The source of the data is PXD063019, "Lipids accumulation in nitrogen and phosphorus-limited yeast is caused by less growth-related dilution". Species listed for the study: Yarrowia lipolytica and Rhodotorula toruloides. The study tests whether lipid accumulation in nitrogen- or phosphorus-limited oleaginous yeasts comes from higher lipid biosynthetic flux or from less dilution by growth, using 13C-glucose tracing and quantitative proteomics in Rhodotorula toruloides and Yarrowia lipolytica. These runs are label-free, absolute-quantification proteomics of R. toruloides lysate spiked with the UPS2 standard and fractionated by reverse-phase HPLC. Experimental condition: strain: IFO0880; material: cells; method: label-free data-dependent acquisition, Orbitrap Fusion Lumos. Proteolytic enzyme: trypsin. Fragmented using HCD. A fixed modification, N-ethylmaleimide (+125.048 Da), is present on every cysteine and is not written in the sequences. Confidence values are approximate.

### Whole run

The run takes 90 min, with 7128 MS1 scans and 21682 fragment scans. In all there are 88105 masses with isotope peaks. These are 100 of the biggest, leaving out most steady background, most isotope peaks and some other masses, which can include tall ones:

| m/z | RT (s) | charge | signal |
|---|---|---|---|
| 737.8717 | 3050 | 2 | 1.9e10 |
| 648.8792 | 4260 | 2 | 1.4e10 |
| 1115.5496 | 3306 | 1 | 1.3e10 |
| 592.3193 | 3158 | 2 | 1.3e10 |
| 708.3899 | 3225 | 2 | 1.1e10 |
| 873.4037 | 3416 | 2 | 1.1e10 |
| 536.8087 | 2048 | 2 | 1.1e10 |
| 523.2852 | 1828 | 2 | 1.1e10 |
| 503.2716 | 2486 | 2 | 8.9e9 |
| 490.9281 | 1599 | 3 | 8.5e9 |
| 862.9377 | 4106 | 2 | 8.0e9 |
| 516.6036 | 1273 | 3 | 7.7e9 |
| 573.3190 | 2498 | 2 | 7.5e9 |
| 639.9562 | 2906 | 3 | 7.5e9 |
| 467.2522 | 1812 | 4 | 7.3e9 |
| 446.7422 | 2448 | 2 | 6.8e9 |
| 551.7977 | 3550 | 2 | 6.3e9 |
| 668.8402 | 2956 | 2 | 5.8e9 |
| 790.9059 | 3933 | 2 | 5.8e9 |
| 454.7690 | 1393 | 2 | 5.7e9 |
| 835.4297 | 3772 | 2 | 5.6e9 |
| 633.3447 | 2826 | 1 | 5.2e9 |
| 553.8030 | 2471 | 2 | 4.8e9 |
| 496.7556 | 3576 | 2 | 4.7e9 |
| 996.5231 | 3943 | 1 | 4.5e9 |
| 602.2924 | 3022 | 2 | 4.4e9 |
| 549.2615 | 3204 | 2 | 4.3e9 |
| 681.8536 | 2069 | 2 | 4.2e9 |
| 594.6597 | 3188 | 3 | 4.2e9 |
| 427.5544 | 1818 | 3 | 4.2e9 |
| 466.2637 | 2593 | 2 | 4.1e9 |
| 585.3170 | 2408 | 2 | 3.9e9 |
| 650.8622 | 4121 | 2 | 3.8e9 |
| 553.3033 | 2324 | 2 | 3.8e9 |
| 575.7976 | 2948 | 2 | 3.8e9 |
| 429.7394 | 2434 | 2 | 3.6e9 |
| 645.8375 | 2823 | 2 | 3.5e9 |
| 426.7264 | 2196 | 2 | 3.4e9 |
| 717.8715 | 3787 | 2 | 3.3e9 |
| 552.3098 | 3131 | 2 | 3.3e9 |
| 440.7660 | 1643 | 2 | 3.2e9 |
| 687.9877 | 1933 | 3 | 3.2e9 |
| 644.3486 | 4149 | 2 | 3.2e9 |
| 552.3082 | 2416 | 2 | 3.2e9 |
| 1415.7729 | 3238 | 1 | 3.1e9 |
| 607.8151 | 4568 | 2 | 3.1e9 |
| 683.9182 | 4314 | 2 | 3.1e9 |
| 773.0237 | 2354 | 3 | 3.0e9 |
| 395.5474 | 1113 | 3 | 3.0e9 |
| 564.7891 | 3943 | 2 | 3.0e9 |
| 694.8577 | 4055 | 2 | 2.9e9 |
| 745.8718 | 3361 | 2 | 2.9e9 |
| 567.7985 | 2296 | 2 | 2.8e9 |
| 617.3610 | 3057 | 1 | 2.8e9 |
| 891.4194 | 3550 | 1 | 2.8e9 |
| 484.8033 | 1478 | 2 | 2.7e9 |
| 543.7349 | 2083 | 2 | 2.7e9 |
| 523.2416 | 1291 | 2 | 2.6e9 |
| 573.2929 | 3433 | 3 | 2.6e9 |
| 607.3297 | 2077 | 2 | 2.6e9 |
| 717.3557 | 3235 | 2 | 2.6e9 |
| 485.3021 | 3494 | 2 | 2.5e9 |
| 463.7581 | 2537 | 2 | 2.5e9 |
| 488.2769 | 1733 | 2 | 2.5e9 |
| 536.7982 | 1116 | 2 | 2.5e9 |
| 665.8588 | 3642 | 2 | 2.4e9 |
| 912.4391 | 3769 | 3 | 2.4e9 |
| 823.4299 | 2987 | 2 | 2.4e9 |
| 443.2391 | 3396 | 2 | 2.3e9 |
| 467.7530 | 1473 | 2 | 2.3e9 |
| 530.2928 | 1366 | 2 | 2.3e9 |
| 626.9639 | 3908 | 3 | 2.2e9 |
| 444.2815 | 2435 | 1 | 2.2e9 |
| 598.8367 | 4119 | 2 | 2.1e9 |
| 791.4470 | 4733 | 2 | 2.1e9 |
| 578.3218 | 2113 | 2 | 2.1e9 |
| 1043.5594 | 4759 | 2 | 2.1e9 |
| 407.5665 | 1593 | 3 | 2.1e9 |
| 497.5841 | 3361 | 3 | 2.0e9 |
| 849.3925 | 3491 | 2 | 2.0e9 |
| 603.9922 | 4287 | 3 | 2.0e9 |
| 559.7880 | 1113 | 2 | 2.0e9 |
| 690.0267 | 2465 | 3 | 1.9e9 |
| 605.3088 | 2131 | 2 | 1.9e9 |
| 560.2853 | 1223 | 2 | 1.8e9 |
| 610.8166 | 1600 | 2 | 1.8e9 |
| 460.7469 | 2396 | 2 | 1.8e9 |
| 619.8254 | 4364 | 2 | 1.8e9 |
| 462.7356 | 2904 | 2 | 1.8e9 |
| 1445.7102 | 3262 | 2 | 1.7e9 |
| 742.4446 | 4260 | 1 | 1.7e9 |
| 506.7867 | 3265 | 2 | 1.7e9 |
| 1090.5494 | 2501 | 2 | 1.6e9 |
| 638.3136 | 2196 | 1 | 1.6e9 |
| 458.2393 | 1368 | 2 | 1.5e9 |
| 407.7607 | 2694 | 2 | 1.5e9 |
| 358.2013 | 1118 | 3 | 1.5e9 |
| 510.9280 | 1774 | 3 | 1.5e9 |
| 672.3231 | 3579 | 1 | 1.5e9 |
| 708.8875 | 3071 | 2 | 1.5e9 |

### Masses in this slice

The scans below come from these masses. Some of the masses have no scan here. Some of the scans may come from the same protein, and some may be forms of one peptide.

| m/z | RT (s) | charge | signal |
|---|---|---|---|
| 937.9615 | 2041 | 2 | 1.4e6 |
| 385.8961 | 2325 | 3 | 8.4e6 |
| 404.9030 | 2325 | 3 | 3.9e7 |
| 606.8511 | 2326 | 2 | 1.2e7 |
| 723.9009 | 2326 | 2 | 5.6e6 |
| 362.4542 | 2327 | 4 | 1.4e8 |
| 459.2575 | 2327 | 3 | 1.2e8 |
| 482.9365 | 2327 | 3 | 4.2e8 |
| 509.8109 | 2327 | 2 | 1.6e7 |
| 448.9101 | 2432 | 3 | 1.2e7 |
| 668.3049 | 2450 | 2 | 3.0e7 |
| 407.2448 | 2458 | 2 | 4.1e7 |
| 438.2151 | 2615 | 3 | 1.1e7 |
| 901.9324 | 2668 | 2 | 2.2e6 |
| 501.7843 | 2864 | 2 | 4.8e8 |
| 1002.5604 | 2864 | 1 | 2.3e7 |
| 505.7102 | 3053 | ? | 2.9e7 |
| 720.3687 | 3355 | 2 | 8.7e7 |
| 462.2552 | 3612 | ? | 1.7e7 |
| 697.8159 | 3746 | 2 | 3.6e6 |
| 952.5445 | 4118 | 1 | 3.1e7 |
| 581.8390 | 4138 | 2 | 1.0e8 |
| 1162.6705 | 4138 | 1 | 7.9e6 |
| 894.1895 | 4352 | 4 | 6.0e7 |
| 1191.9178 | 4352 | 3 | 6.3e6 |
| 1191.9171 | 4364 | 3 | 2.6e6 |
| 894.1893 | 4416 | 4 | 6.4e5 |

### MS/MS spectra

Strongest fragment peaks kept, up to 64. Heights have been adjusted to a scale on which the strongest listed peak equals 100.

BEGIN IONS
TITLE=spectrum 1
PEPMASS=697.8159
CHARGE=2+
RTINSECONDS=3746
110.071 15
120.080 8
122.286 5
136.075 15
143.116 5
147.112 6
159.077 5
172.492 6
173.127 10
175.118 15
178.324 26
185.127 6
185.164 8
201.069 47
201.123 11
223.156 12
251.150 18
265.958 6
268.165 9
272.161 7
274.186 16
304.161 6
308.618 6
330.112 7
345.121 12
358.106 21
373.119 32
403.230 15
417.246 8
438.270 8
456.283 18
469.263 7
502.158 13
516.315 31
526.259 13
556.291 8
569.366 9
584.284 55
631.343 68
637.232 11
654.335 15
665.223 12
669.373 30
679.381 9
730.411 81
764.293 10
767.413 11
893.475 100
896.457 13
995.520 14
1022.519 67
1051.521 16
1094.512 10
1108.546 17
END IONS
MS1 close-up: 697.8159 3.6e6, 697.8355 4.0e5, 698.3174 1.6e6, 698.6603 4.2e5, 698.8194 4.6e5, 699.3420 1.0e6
Peaks accounted for: 175.118 -> y1 +R; 274.186 -> y2 +V; 403.230 -> y3 +E; 516.315 -> y4 +L; 631.343 -> y5 +D; 730.411 -> y6 +V; 893.475 -> y7 +Y; 1022.519 -> y8 +E; 373.119 -> b3 +SGC; 502.158 -> b4 +E; 665.223 -> b5 +Y; 764.293 -> b6 +V; 345.121 -> a3; 637.232 -> a5; 330.112 -> CE-CO internal; 358.106 -> CE internal; 136.075 -> Y immonium
Top candidate: SGCEYVDLEVR
Match confidence: 99%
Alternative assignments: -

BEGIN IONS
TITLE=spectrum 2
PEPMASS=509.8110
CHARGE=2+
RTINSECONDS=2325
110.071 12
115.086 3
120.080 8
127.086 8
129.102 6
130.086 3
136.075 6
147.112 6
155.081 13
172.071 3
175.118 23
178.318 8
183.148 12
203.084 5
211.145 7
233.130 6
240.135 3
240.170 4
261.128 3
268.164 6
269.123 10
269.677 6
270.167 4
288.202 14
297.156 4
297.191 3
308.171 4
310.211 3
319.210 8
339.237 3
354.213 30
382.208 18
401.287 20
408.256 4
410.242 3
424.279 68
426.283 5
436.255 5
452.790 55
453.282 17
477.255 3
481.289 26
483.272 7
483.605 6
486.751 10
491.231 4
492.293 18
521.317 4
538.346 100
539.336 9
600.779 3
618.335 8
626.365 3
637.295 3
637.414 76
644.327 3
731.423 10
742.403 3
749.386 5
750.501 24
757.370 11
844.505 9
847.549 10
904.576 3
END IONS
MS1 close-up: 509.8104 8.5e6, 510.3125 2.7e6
Peaks accounted for: 175.118 -> y1 +R; 288.202 -> y2 +I; 401.287 -> y3 +I; 538.346 -> y4 +H; 637.414 -> y5 +V; 319.210 -> y5 2+; 750.501 -> y6 +I; 847.549 -> y7 +P; 424.279 -> y7 2+; 904.576 -> y8 +G; 452.790 -> y8 2+; 172.071 -> b3 +GGG; 269.123 -> b4 +P; 382.208 -> b5 +I; 618.335 -> b7 +VH; 731.423 -> b8 +I; 844.505 -> b9 +I; 521.317 -> y4-NH3; 354.213 -> a5; 127.086 -> GP-CO internal; 155.081 -> GP internal; 183.148 -> PI-CO internal; 211.145 -> PI internal; 268.164 -> GPI internal; 310.211 -> PIV internal; 110.071 -> H immonium
Top candidate: GGGPIVHIIR
Match confidence: 99%
Alternative assignments: -

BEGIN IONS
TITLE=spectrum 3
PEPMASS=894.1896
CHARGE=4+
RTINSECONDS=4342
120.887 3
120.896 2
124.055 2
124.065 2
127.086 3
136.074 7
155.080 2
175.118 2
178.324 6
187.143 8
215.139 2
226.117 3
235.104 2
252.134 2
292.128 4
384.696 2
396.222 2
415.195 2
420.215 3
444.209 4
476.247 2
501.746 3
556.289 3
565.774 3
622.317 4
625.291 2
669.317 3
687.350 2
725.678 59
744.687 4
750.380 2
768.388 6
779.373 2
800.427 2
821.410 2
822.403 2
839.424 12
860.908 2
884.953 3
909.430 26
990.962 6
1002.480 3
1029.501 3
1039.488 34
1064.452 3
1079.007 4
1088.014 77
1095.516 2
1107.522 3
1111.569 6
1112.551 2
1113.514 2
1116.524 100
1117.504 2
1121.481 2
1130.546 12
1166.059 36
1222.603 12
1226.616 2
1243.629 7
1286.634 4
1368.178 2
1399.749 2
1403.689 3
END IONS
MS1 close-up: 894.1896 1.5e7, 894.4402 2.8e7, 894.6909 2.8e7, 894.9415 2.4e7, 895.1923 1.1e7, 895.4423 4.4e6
Peaks accounted for: 175.118 -> y1 +R; 1111.569 -> y9; 556.289 -> y9 2+; 779.373 -> y13 2+; 860.908 -> y14 2+ +Y; 909.430 -> y15 2+ +P; 990.962 -> y16 2+ +Y; 1039.488 -> y17 2+ +P; 1088.014 -> y18 2+ +P; 725.678 -> y18 3+; 1116.524 -> y19 2+ +G; 744.687 -> y19 3+; 1166.059 -> y20 2+ +V; 1222.603 -> y21 2+ +L; 1286.634 -> y22 2+ +Q; 1403.689 -> y24 2+ +AY; 215.139 -> b2 +TL; 444.209 -> b4 +ND; 669.317 -> b6 +PQ; 768.388 -> b7 +V; 839.424 -> b8 +A; 1002.480 -> b9 +Y; 1130.546 -> b10 +Q; 1243.629 -> b11 +L; 1079.007 -> y18-H2O 2+; 1107.522 -> y19-H2O 2+; 750.380 -> b7-H2O; 821.410 -> b8-H2O; 822.403 -> b8-NH3; 1113.514 -> b10-NH3; 187.143 -> a2; 127.086 -> GP-CO internal; 155.080 -> GP internal; 226.117 -> PQ internal; 252.134 -> GPP internal; 292.128 -> YQ internal; 396.222 -> PQVA internal; 415.195 -> GPPY internal; 476.247 -> AYQL internal; 687.350 -> PQVAYQ internal; 136.074 -> Y immonium
Top candidate: TLNDPQVAYQLVGPPYPYTETDAHGWSELRR
Match confidence: 99%
Alternative assignments: -

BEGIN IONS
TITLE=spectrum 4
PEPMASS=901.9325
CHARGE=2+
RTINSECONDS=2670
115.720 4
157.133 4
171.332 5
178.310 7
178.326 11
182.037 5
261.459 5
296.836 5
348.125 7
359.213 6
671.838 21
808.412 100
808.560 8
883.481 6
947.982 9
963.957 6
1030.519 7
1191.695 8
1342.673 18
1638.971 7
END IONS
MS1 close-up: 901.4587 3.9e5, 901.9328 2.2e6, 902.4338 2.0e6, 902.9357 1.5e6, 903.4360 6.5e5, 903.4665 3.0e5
Peaks accounted for: 1030.519 -> y12; 1342.673 -> y15 +PSQ; 671.838 -> y15 2+; 348.125 -> b3 +MSE
Top candidate: MSEIPSQGPGTAAGLSGDK
Match confidence: 60%
Alternative assignments: -

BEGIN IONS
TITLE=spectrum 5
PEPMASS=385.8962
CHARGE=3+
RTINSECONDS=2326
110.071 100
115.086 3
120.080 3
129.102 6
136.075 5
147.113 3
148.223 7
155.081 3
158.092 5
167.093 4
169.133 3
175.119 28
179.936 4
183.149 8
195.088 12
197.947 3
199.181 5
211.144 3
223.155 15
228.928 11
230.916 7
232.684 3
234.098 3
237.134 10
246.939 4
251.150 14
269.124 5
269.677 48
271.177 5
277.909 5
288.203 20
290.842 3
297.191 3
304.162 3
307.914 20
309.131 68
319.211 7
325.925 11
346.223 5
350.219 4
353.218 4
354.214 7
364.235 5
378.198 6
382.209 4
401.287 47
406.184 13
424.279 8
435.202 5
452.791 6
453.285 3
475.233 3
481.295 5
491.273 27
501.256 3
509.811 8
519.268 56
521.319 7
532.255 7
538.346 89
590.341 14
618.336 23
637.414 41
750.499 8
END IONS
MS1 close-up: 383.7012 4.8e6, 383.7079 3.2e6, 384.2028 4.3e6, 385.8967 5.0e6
Against scan 2, this peptide measures about 137.06 Da heavier. The two peak together, so the shorter may have broken off the longer in the ion source. The peaks in common include that scan's y2, y3, y4, y5, y5 2+, y6, y7 2+ and y8 2+. Shifted by that mass: that scan's b3 to 309.131 (b4 here), b4 to 406.184 (b5 here), b5 to 519.268 (b6 here).
Peaks accounted for: 175.119 -> y1 +R; 288.203 -> y2 +I; 401.287 -> y3 +I; 538.346 -> y4 +H; 269.677 -> y4 2+; 637.414 -> y5 +V; 319.211 -> y5 2+; 750.499 -> y6 +I; 424.279 -> y7 2+ +P; 452.791 -> y8 2+ +G; 509.811 -> y10 2+ +GG; 195.088 -> b2 +HG; 309.131 -> b4 +GG; 406.184 -> b5 +P; 519.268 -> b6 +I; 618.336 -> b7 +V; 378.198 -> b8 2+ +H; 158.092 -> y1-NH3; 271.177 -> y2-NH3; 521.319 -> y4-NH3; 234.098 -> b3-H2O; 501.256 -> b6-H2O; 167.093 -> a2; 491.273 -> a6; 590.341 -> a7; 155.081 -> GP internal; 183.149 -> PI-CO internal; 211.144 -> PI internal; 223.155 -> HI-CO internal; 237.134 -> VH internal; 251.150 -> HI internal; 269.124 -> GGGP internal; 350.219 -> IVH internal; 364.235 -> HII internal; 110.071 -> H immonium
Top candidate: HGGGPIVHIIR
Match confidence: 99%
Alternative assignments: -

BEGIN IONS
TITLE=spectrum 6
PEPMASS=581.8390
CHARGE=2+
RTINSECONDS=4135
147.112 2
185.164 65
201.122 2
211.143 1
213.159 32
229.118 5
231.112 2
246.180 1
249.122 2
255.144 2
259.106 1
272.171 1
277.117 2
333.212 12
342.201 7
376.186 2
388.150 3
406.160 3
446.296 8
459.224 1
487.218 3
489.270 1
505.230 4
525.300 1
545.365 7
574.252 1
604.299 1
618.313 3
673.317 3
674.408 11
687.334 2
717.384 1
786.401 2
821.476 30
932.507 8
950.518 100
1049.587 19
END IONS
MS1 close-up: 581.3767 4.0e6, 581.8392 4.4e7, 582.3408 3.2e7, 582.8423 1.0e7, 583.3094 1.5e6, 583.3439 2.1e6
Peaks accounted for: 147.112 -> y1 +K; 246.180 -> y2 +V; 333.212 -> y3 +S; 446.296 -> y4 +I; 545.365 -> y5 +V; 674.408 -> y6 +E; 821.476 -> y7 +F; 950.518 -> y8 +E; 1049.587 -> y9 +V; 525.300 -> y9 2+; 213.159 -> b2 +IV; 342.201 -> b3 +E; 489.270 -> b4 +F; 618.313 -> b5 +E; 717.384 -> b6 +V; 932.507 -> y8-H2O; 185.164 -> a2; 201.122 -> IS internal; 229.118 -> VE internal; 249.122 -> EF-CO internal; 259.106 -> EF-H2O internal; 277.117 -> EF internal; 376.186 -> VEF internal; 388.150 -> EFE-H2O internal; 406.160 -> EFE internal; 505.230 -> VEFE internal
Top candidate: IVEFEVISVK
Match confidence: 99%
Alternative assignments: -

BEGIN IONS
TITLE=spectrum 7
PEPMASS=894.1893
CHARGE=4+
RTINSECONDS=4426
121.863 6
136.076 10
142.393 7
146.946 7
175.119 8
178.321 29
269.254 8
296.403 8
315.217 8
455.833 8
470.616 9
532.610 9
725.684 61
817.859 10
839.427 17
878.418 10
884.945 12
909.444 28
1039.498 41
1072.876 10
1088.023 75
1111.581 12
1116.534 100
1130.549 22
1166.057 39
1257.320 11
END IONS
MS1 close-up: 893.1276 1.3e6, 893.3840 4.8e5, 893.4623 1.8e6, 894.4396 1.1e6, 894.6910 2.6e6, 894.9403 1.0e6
The same precursor as scan 3. The peaks in common include scan 3's y1, y9, y15 2+, y17 2+, y18 2+, y18 3+, y19 2+ and y20 2+.
Peaks accounted for: 175.119 -> y1 +R; 1111.581 -> y9; 909.444 -> y15 2+; 1039.498 -> y17 2+ +PY; 1088.023 -> y18 2+ +P; 725.684 -> y18 3+; 1116.534 -> y19 2+ +G; 1166.057 -> y20 2+ +V; 839.427 -> b8; 1130.549 -> b10 +YQ; 136.076 -> Y immonium
Top candidate: TLNDPQVAYQLVGPPYPYTETDAHGWSELRR
Match confidence: 90%
Alternative assignments: -

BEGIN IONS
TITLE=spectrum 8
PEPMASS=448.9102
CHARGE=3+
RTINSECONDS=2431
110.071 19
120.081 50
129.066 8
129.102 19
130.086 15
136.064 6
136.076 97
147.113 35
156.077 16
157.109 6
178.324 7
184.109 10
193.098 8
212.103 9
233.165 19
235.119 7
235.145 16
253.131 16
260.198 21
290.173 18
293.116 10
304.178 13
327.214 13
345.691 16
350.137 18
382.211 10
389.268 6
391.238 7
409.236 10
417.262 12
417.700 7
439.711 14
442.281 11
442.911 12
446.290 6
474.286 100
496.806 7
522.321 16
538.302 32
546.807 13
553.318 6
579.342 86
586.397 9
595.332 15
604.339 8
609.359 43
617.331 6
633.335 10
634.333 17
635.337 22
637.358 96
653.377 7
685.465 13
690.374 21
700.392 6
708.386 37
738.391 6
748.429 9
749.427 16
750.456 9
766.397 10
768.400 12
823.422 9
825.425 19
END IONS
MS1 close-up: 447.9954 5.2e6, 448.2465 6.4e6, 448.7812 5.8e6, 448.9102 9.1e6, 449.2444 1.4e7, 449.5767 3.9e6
Peaks accounted for: 156.077 -> y1 +H; 253.131 -> y2 +P; 409.236 -> y3 +R; 522.321 -> y4 +L; 579.342 -> y5 +G; 290.173 -> y5 2+; 708.386 -> y6 +E; 304.178 -> b2 +RF; 417.262 -> b3 +L; 474.286 -> b4 +G; 637.358 -> b5 +Y; 766.397 -> b6 +E; 823.422 -> b7 +G; 546.807 -> b9 2+ +LR; 595.332 -> b10 2+ +P; 235.119 -> y2-H2O; 690.374 -> y6-H2O; 345.691 -> y6-H2O 2+; 538.302 -> b9-NH3 2+; 389.268 -> a3; 446.290 -> a4; 609.359 -> a5; 442.911 -> precursor-H2O 3+; 293.116 -> YE internal; 350.137 -> GYE internal; 110.071 -> H immonium; 120.081 -> F immonium; 136.076 -> Y immonium
Top candidate: RFLGYEGLRPH
Match confidence: 99%
Alternative assignments: -

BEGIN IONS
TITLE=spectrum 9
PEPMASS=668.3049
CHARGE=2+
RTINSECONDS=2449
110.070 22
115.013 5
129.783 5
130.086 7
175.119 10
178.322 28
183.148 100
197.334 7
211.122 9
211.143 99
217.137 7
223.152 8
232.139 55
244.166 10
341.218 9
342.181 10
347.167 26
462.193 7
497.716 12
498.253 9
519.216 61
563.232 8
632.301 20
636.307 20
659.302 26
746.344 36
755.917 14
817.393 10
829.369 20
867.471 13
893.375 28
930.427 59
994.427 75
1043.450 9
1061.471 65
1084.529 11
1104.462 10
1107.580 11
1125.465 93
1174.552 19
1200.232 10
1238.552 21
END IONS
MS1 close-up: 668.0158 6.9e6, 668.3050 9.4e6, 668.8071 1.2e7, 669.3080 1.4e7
Peaks accounted for: 175.119 -> y1 +R; 232.139 -> y2 +G; 347.167 -> y3 +D; 462.193 -> y4 +D; 519.216 -> y5 +G; 632.301 -> y6 +I; 746.344 -> y7 +N; 893.375 -> y8 +M(ox); 994.427 -> y9 +T; 497.716 -> y9 2+; 1125.465 -> y10 +M; 563.232 -> y10 2+; 1238.552 -> y11 +L; 211.143 -> b2 +PL; 342.181 -> b3 +M; 817.393 -> b7; 1104.462 -> b10 +GDD; 930.427 -> y9-CH4SO; 1061.471 -> y10-CH4SO; 1174.552 -> y11-CH4SO; 183.148 -> a2; 636.307 -> precursor-CH4SO 2+; 659.302 -> precursor-H2O 2+
Top candidate: PLMTM(ox)NIGDDGR
Match confidence: 99%
Alternative assignments: -

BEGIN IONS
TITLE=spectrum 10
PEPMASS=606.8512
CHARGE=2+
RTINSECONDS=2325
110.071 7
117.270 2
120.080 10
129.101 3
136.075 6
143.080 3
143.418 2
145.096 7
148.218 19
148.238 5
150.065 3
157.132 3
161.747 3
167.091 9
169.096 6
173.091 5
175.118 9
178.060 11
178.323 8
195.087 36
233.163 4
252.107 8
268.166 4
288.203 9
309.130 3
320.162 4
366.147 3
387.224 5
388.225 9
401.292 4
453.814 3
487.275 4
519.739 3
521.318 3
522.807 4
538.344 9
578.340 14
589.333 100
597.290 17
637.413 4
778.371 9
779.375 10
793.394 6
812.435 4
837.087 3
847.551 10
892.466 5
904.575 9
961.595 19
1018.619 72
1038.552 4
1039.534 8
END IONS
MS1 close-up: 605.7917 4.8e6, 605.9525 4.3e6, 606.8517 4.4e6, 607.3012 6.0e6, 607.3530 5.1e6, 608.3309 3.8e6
Against scan 5, the neutral mass is about 57.02 Da heavier. The two peak together, so the shorter may have broken off the longer in the ion source. The peaks in common include scan 5's y1, y2, y3, y4 and y5. Shifted by that mass: scan 5's b2 to 252.107 (b3 here), b4 to 366.147 (b5 here).
Peaks accounted for: 175.118 -> y1 +R; 288.203 -> y2 +I; 401.292 -> y3 +I; 538.344 -> y4 +H; 637.413 -> y5 +V; 847.551 -> y7 +PI; 904.575 -> y8 +G; 961.595 -> y9 +G; 1018.619 -> y10 +G; 578.340 -> y11 2+ +H; 195.087 -> b2 +GH; 252.107 -> b3 +G; 309.130 -> b4 +G; 366.147 -> b5 +G; 521.318 -> y4-NH3; 167.091 -> a2; 268.166 -> GPI internal; 110.071 -> H immonium
Top candidate: GHGGGPIVHIIR
Match confidence: 99%
Alternative assignments: -

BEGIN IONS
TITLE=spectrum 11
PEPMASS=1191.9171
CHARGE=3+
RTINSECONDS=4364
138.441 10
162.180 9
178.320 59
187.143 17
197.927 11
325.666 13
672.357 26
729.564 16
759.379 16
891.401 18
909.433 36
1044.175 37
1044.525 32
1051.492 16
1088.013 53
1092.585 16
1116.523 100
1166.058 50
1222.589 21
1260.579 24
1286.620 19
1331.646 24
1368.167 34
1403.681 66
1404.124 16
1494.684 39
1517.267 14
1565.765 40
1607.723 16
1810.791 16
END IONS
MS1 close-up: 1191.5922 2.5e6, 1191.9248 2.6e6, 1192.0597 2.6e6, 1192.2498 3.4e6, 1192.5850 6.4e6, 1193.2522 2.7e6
Same neutral mass as scan 3, at another charge and at about the same time. Recurring here: scan 3's y15 2+, y18 2+, y19 2+, y20 2+, y21 2+, y22 2+ and y24 2+.
Peaks accounted for: 909.433 -> y15 2+; 1088.013 -> y18 2+ +PPY; 1116.523 -> y19 2+ +G; 1166.058 -> y20 2+ +V; 1222.589 -> y21 2+ +L; 1286.620 -> y22 2+ +Q; 1368.167 -> y23 2+ +Y; 1403.681 -> y24 2+ +A; 1517.267 -> y26 2+ +QV; 1565.765 -> y27 2+ +P; 187.143 -> a2
Top candidate: TLNDPQVAYQLVGPPYPYTETDAHGWSELRR
Match confidence: 90%
Alternative assignments: -

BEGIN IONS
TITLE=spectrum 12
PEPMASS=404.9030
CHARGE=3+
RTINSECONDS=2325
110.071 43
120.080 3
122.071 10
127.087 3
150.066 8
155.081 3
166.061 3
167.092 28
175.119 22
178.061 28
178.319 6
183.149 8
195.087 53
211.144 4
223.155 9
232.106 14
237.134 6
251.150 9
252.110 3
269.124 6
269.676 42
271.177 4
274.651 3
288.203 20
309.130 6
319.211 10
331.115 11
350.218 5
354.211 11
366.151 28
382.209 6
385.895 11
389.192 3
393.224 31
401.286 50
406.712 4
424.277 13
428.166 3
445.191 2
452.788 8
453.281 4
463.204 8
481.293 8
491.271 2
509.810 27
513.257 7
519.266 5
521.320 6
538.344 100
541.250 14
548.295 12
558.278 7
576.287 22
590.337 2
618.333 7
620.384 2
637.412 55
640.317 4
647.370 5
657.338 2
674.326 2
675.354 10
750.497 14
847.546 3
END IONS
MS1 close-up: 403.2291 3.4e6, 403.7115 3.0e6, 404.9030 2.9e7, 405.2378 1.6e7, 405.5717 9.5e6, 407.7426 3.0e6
Same neutral mass as scan 10, in a different charge state and at about the same time. Recurring here: scan 10's b4, b5, y1, y2, y3, y4, y5 and y7.
Peaks accounted for: 175.119 -> y1 +R; 288.203 -> y2 +I; 401.286 -> y3 +I; 538.344 -> y4 +H; 269.676 -> y4 2+; 637.412 -> y5 +V; 319.211 -> y5 2+; 750.497 -> y6 +I; 847.546 -> y7 +P; 424.277 -> y7 2+; 452.788 -> y8 2+ +G; 509.810 -> y10 2+ +GG; 385.895 -> y11 3+ +H; 195.087 -> b2 +GH; 252.110 -> b3 +G; 309.130 -> b4 +G; 366.151 -> b5 +G; 463.204 -> b6 +P; 232.106 -> b6 2+; 576.287 -> b7 +I; 675.354 -> b8 +V; 406.712 -> b9 2+ +H; 271.177 -> y2-NH3; 521.320 -> y4-NH3; 620.384 -> y5-NH3; 445.191 -> b6-H2O; 558.278 -> b7-H2O; 167.092 -> a2; 548.295 -> a7; 127.087 -> GP-CO internal; 155.081 -> GP internal; 183.149 -> PI-CO internal; 211.144 -> PI internal; 223.155 -> HI-CO internal; 237.134 -> VH internal; 251.150 -> HI internal; 269.124 -> GGGP internal; 350.218 -> IVH internal; 110.071 -> H immonium
Top candidate: GHGGGPIVHIIR
Match confidence: 99%
Alternative assignments: -

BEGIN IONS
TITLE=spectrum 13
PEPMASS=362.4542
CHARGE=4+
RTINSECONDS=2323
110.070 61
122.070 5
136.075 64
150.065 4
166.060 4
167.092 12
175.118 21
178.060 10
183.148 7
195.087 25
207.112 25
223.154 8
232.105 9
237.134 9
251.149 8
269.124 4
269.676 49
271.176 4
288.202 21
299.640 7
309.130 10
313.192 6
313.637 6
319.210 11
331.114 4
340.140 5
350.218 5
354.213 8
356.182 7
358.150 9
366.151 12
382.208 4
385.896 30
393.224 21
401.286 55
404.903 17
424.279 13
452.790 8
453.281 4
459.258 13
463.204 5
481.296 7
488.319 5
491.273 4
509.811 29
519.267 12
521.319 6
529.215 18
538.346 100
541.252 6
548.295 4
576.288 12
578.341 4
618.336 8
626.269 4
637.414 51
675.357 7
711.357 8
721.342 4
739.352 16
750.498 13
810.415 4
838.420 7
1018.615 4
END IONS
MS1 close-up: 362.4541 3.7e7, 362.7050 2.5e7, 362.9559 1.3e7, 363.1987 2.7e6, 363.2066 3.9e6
Relative to scan 10, this peptide measures about 234.10 Da heavier. The two peak together, so the shorter may have broken off the longer in the ion source. Shared peaks include scan 10's y1, y2, y3, y4, y5, y10 and y11 2+.
Peaks accounted for: 175.118 -> y1 +R; 288.202 -> y2 +I; 401.286 -> y3 +I; 538.346 -> y4 +H; 269.676 -> y4 2+; 637.414 -> y5 +V; 319.210 -> y5 2+; 750.498 -> y6 +I; 424.279 -> y7 2+ +P; 452.790 -> y8 2+ +G; 481.296 -> y9 2+ +G; 1018.615 -> y10 +G; 509.811 -> y10 2+; 578.341 -> y11 2+ +H; 385.896 -> y11 3+; 404.903 -> y12 3+ +G; 459.258 -> y13 3+ +Y; 271.176 -> y2-NH3; 521.319 -> y4-NH3; 207.112 -> a2; 167.092 -> GH-CO internal; 195.087 -> GH internal; 223.154 -> HI-CO internal; 237.134 -> VH internal; 251.149 -> HI internal; 269.124 -> GGGP internal; 309.130 -> GHGG internal; 350.218 -> IVH internal; 358.150 -> YGH internal; 110.070 -> H immonium; 136.075 -> Y immonium
Top candidate: AYGHGGGPIVHIIR
Match confidence: 99%
Alternative assignments: -

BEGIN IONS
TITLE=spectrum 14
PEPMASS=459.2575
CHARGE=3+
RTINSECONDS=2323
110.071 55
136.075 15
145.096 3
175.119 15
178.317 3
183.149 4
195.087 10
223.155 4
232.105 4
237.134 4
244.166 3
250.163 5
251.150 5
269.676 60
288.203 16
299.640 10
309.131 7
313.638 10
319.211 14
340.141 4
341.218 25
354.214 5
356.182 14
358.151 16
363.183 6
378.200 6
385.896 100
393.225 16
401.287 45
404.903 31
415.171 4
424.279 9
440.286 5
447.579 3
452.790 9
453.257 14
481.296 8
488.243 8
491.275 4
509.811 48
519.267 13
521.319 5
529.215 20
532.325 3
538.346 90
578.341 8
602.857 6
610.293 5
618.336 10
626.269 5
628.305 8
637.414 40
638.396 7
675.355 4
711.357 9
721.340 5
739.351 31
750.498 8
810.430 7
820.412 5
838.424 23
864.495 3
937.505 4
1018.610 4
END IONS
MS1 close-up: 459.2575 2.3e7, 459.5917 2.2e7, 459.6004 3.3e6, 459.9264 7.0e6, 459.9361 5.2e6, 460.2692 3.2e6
Relative to scan 13, this peptide measures about 71.04 Da lighter. The two peak together, so the shorter may have broken off the longer in the ion source. The peaks in common include that scan's y7 2+, y8 2+, y9 2+, y10, y10 2+, y11 2+, y11 3+ and y12 3+.
Peaks accounted for: 175.119 -> y1 +R; 288.203 -> y2 +I; 401.287 -> y3 +I; 538.346 -> y4 +H; 269.676 -> y4 2+; 637.414 -> y5 +V; 319.211 -> y5 2+; 750.498 -> y6 +I; 424.279 -> y7 2+ +P; 452.790 -> y8 2+ +G; 481.296 -> y9 2+ +G; 1018.610 -> y10 +G; 509.811 -> y10 2+; 578.341 -> y11 2+ +H; 385.896 -> y11 3+; 404.903 -> y12 3+ +G; 358.151 -> b3 +YGH; 415.171 -> b4 +G; 529.215 -> b6 +GG; 626.269 -> b7 +P; 313.638 -> b7 2+; 739.351 -> b8 +I; 838.424 -> b9 +V; 488.243 -> b10 2+ +H; 521.319 -> y4-NH3; 340.141 -> b3-H2O; 721.340 -> b8-H2O; 820.412 -> b9-H2O; 711.357 -> a8; 810.430 -> a9; 453.257 -> precursor-H2O 3+; 195.087 -> GH internal; 223.155 -> HI-CO internal; 237.134 -> VH internal; 251.150 -> HI internal; 309.131 -> GHGG internal; 110.071 -> H immonium; 136.075 -> Y immonium
Top candidate: YGHGGGPIVHIIR
Match confidence: 99%
Alternative assignments: -

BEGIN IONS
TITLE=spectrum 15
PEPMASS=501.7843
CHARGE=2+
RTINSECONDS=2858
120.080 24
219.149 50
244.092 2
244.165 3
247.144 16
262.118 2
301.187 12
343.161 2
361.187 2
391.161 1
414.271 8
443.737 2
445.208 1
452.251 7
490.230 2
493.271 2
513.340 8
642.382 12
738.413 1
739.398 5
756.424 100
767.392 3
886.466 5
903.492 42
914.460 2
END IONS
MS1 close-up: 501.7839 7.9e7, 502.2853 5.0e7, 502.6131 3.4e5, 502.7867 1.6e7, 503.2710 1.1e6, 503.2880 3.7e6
Peaks accounted for: 244.165 -> y2 +PK; 301.187 -> y3 +G; 414.271 -> y4 +L; 513.340 -> y5 +V; 642.382 -> y6 +E; 756.424 -> y7 +N; 903.492 -> y8 +F; 452.251 -> y8 2+; 247.144 -> b2 +VF; 361.187 -> b3 +N; 490.230 -> b4 +E; 738.413 -> y7-H2O; 739.398 -> y7-NH3; 886.466 -> y8-NH3; 443.737 -> y8-NH3 2+; 219.149 -> a2; 493.271 -> precursor-NH3 2+; 244.092 -> NE internal; 262.118 -> FN internal; 343.161 -> NEV internal; 391.161 -> FNE internal; 120.080 -> F immonium
Top candidate: VFNEVLGPK
Match confidence: 99%
Alternative assignments: -

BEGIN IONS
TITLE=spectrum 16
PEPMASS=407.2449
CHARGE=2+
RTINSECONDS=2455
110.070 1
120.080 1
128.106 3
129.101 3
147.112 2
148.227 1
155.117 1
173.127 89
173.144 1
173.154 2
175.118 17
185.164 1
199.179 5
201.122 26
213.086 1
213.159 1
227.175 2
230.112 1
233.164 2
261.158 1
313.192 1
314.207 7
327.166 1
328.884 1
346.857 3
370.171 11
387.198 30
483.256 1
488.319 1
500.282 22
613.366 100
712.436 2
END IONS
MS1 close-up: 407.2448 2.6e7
Peaks accounted for: 175.118 -> y1 +R; 387.198 -> y3 +PD; 500.282 -> y4 +L; 613.366 -> y5 +L; 712.436 -> y6 +V; 201.122 -> b2 +TV; 314.207 -> b3 +L; 370.171 -> y3-NH3; 483.256 -> y4-NH3; 173.127 -> a2; 185.164 -> VL-CO internal; 199.179 -> LL-CO internal; 213.086 -> PD internal; 213.159 -> VL internal; 227.175 -> LL internal
Top candidate: TVLLPDR
Match confidence: 90%
Alternative assignments: -

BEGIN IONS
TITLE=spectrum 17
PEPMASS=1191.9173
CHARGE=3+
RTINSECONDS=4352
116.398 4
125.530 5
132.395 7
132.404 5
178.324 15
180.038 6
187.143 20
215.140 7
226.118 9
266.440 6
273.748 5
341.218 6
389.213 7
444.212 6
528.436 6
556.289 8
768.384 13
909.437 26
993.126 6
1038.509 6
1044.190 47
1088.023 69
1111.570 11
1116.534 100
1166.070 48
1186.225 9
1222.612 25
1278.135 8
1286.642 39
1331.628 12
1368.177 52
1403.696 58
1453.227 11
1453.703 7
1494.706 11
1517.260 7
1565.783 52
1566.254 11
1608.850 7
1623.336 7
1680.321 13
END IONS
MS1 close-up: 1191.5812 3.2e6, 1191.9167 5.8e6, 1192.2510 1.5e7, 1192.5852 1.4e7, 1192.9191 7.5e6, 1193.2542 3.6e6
Same precursor as scan 11 and at about the same time. The peaks in common include that scan's y19 2+, y20 2+, y21 2+, y22 2+, y23 2+, y24 2+, y26 2+ and y27 2+.
Peaks accounted for: 556.289 -> y9 2+; 909.437 -> y15 2+; 1088.023 -> y18 2+ +PPY; 1116.534 -> y19 2+ +G; 1166.070 -> y20 2+ +V; 1222.612 -> y21 2+ +L; 1286.642 -> y22 2+ +Q; 1368.177 -> y23 2+ +Y; 1403.696 -> y24 2+ +A; 1453.227 -> y25 2+ +V; 1517.260 -> y26 2+ +Q; 1565.783 -> y27 2+ +P; 1680.321 -> y29 2+ +ND; 215.140 -> b2 +TL; 444.212 -> b4 +ND; 1278.135 -> y22-NH3 2+; 187.143 -> a2; 226.118 -> PQ internal; 341.218 -> QLV internal
Top candidate: TLNDPQVAYQLVGPPYPYTETDAHGWSELRR
Match confidence: 90%
Alternative assignments: -

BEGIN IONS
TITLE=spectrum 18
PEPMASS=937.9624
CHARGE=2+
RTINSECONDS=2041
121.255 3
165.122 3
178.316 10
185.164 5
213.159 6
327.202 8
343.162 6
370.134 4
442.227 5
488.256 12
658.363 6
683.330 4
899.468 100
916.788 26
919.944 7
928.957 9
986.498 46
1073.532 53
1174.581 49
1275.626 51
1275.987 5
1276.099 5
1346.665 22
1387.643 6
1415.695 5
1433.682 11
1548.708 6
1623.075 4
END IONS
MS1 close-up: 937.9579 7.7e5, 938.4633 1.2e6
Peaks accounted for: 488.256 -> y5; 658.363 -> y7 +AV; 899.468 -> y10 +PGS; 986.498 -> y11 +S; 1174.581 -> y13 +TS; 1275.626 -> y14 +T; 1346.665 -> y15 +A; 1433.682 -> y16 +S; 1548.708 -> y17 +D; 213.159 -> b2 +VL; 327.202 -> b3 +N; 442.227 -> b4 +D; 1415.695 -> y16-H2O; 683.330 -> b7-H2O; 185.164 -> a2; 928.957 -> precursor-H2O 2+; 343.162 -> LND internal
Top candidate: VLNDSATTSSPGSAVNAGAR
Match confidence: 99%
Alternative assignments: -

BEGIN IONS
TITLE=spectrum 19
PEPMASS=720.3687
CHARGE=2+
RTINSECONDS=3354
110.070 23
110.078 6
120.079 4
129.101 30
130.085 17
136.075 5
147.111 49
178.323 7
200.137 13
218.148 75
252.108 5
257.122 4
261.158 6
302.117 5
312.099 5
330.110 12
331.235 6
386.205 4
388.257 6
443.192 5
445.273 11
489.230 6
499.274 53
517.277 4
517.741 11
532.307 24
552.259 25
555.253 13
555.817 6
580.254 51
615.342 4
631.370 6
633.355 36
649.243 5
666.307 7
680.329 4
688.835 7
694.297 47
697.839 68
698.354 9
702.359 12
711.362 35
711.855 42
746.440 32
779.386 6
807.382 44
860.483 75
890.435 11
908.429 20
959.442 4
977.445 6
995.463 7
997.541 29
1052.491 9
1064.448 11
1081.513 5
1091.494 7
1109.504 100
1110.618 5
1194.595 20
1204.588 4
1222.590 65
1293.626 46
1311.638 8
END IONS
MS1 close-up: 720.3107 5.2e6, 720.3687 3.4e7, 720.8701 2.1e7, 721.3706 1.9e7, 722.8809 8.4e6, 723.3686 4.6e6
Peaks accounted for: 147.111 -> y1 +K; 218.148 -> y2 +A; 331.235 -> y3 +I; 388.257 -> y4 +G; 445.273 -> y5 +G; 532.307 -> y6 +S; 633.355 -> y7 +T; 746.440 -> y8 +L; 860.483 -> y9 +N; 997.541 -> y10 +H; 499.274 -> y10 2+; 1110.618 -> y11 +L; 555.817 -> y11 2+; 330.110 -> b2 +CT; 443.192 -> b3 +L; 580.254 -> b4 +H; 694.297 -> b5 +N; 807.382 -> b6 +L; 908.429 -> b7 +T; 995.463 -> b8 +S; 1052.491 -> b9 +G; 1109.504 -> b10 +G; 555.253 -> b10 2+; 1222.590 -> b11 +I; 1293.626 -> b12 +A; 129.101 -> y1-H2O; 130.085 -> y1-NH3; 200.137 -> y2-H2O; 615.342 -> y7-H2O; 312.099 -> b2-H2O; 977.445 -> b8-H2O; 489.230 -> b8-H2O 2+; 517.741 -> b9-H2O 2+; 1091.494 -> b10-H2O; 1204.588 -> b11-H2O; 302.117 -> a2; 552.259 -> a4; 666.307 -> a5; 779.386 -> a6; 1081.513 -> a10; 1194.595 -> a11; 711.362 -> precursor-H2O 2+; 711.855 -> precursor-NH3 2+; 252.108 -> HN internal; 110.070 -> H immonium
Top candidate: CTLHNLTSGGIAK
Match confidence: 99%
Alternative assignments: -

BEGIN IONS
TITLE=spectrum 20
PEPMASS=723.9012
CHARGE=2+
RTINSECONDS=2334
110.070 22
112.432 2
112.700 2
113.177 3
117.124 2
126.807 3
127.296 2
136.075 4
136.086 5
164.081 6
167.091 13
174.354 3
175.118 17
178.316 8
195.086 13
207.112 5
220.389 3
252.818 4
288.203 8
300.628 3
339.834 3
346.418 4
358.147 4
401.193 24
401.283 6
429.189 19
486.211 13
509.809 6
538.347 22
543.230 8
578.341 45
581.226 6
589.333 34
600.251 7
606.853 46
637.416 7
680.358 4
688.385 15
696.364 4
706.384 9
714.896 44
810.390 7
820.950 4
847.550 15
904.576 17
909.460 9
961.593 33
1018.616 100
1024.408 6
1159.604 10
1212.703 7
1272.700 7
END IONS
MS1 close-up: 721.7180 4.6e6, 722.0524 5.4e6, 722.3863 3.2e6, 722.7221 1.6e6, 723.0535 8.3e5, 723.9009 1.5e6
The same neutral mass as scan 13, at another charge and at about the same time. The peaks in common include scan 13's y1, y2, y3, y4, y5, y10, y10 2+ and y11 2+.
Peaks accounted for: 175.118 -> y1 +R; 288.203 -> y2 +I; 401.283 -> y3 +I; 538.347 -> y4 +H; 637.416 -> y5 +V; 847.550 -> y7 +PI; 904.576 -> y8 +G; 961.593 -> y9 +G; 1018.616 -> y10 +G; 509.809 -> y10 2+; 578.341 -> y11 2+ +H; 1212.703 -> y12 +G; 606.853 -> y12 2+; 688.385 -> y13 2+ +Y; 429.189 -> b4; 486.211 -> b5 +G; 543.230 -> b6 +G; 600.251 -> b7 +G; 300.628 -> b7 2+; 810.390 -> b9 +PI; 909.460 -> b10 +V; 1159.604 -> b12 +HI; 1272.700 -> b13 +I; 207.112 -> a2; 401.193 -> a4; 714.896 -> precursor-H2O 2+; 167.091 -> GH-CO internal; 195.086 -> GH internal; 110.070 -> H immonium; 136.075 -> Y immonium
Top candidate: AYGHGGGPIVHIIR
Match confidence: 99%
Alternative assignments: -

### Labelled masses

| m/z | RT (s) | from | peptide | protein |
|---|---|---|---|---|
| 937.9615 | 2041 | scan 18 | VLNDSATTSSPGSAVNAGAR | BY PROTMAP: gi|342321222|gb|EGU13157.1| Nucleoporin [Rhodotorula glutinis ATCC 204091] (A0A0K3CK19) |
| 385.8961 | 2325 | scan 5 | HGGGPIVHIIR | Pentafunctional AROM polypeptide (A0A0K3CEP5) |
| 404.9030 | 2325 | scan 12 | GHGGGPIVHIIR | Pentafunctional AROM polypeptide (A0A0K3CEP5) |
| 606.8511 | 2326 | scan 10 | GHGGGPIVHIIR | Pentafunctional AROM polypeptide (A0A0K3CEP5) |
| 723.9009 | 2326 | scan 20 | AYGHGGGPIVHIIR | Pentafunctional AROM polypeptide (A0A0K3CEP5) |
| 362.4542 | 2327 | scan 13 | AYGHGGGPIVHIIR | Pentafunctional AROM polypeptide (A0A0K3CEP5) |
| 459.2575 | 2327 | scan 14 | YGHGGGPIVHIIR | Pentafunctional AROM polypeptide (A0A0K3CEP5) |
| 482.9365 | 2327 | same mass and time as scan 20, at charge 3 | AYGHGGGPIVHIIR | Pentafunctional AROM polypeptide (A0A0K3CEP5) |
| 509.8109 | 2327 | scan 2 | GGGPIVHIIR | Pentafunctional AROM polypeptide (A0A0K3CEP5) |
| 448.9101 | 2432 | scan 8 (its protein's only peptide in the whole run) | RFLGYEGLRPH | Uncharacterized protein (A0A0K3CS67) (rests on one peptide) |
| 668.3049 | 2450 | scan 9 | PLMTM(ox)NIGDDGR | Pentafunctional AROM polypeptide (A0A0K3CEP5) |
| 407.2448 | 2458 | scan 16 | TVLLPDR | BY PROTMAP: gi|342321222|gb|EGU13157.1| Nucleoporin [Rhodotorula glutinis ATCC 204091] (A0A0K3CK19) |
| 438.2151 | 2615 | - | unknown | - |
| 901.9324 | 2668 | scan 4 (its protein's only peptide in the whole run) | MSEIPSQGPGTAAGLSGDK (uncertain) | BY PROTMAP: gi|342320550|gb|EGU12490.1| Serine/threonine protein phosphatase PP2A-associated protein [Rhodotorula glutinis ATCC 204091] (A0A0K3CGX7), if the peptide is right (rests on one peptide) |
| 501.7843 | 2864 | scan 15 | VFNEVLGPK | FGENESH: predicted gene_16.144 protein (A0A0K3CRC9) |
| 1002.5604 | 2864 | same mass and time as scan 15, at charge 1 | VFNEVLGPK | FGENESH: predicted gene_16.144 protein (A0A0K3CRC9) |
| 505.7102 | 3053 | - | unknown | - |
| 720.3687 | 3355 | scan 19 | CTLHNLTSGGIAK | BY PROTMAP: gi|342321222|gb|EGU13157.1| Nucleoporin [Rhodotorula glutinis ATCC 204091] (A0A0K3CK19) |
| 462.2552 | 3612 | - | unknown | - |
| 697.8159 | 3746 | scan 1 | SGCEYVDLEVR | Pentafunctional AROM polypeptide (A0A0K3CEP5) |
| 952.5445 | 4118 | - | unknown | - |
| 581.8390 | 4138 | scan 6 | IVEFEVISVK | BY PROTMAP: gi|342321222|gb|EGU13157.1| Nucleoporin [Rhodotorula glutinis ATCC 204091] (A0A0K3CK19) |
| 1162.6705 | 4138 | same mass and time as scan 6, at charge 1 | IVEFEVISVK | BY PROTMAP: gi|342321222|gb|EGU13157.1| Nucleoporin [Rhodotorula glutinis ATCC 204091] (A0A0K3CK19) |
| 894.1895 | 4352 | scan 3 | TLNDPQVAYQLVGPPYPYTETDAHGWSELRR | FGENESH: predicted gene_16.144 protein (A0A0K3CRC9) |
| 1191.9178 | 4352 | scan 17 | TLNDPQVAYQLVGPPYPYTETDAHGWSELRR | FGENESH: predicted gene_16.144 protein (A0A0K3CRC9) |
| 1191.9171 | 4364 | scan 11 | TLNDPQVAYQLVGPPYPYTETDAHGWSELRR | FGENESH: predicted gene_16.144 protein (A0A0K3CRC9) |
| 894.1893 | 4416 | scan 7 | TLNDPQVAYQLVGPPYPYTETDAHGWSELRR | FGENESH: predicted gene_16.144 protein (A0A0K3CRC9) |

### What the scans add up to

- Scans 1, 2, 5, 9, 10, 12, 13, 14 and 20: 7 peptides of Pentafunctional AROM polypeptide (FGENESH: predicted gene_5.443, A0A0K3CEP5). These scans cover residues 990-1003, 1204-1214 and 1291-1302 of its 1635 residues.
- Scans 3, 7, 11, 15 and 17: 2 peptides of FGENESH: predicted gene_16.144 protein (FGENESH: predicted gene_16.144, A0A0K3CRC9). These scans cover residues 86-116 and 122-130 of its 253 residues.
- Scans 6, 16, 18 and 19: 4 peptides of BY PROTMAP: gi|342321222|gb|EGU13157.1| Nucleoporin [Rhodotorula glutinis ATCC 204091] (FGENESH: predicted gene_12.65, A0A0K3CK19). These scans cover residues 647-653, 815-827, 913-922 and 1173-1192 of its 1940 residues.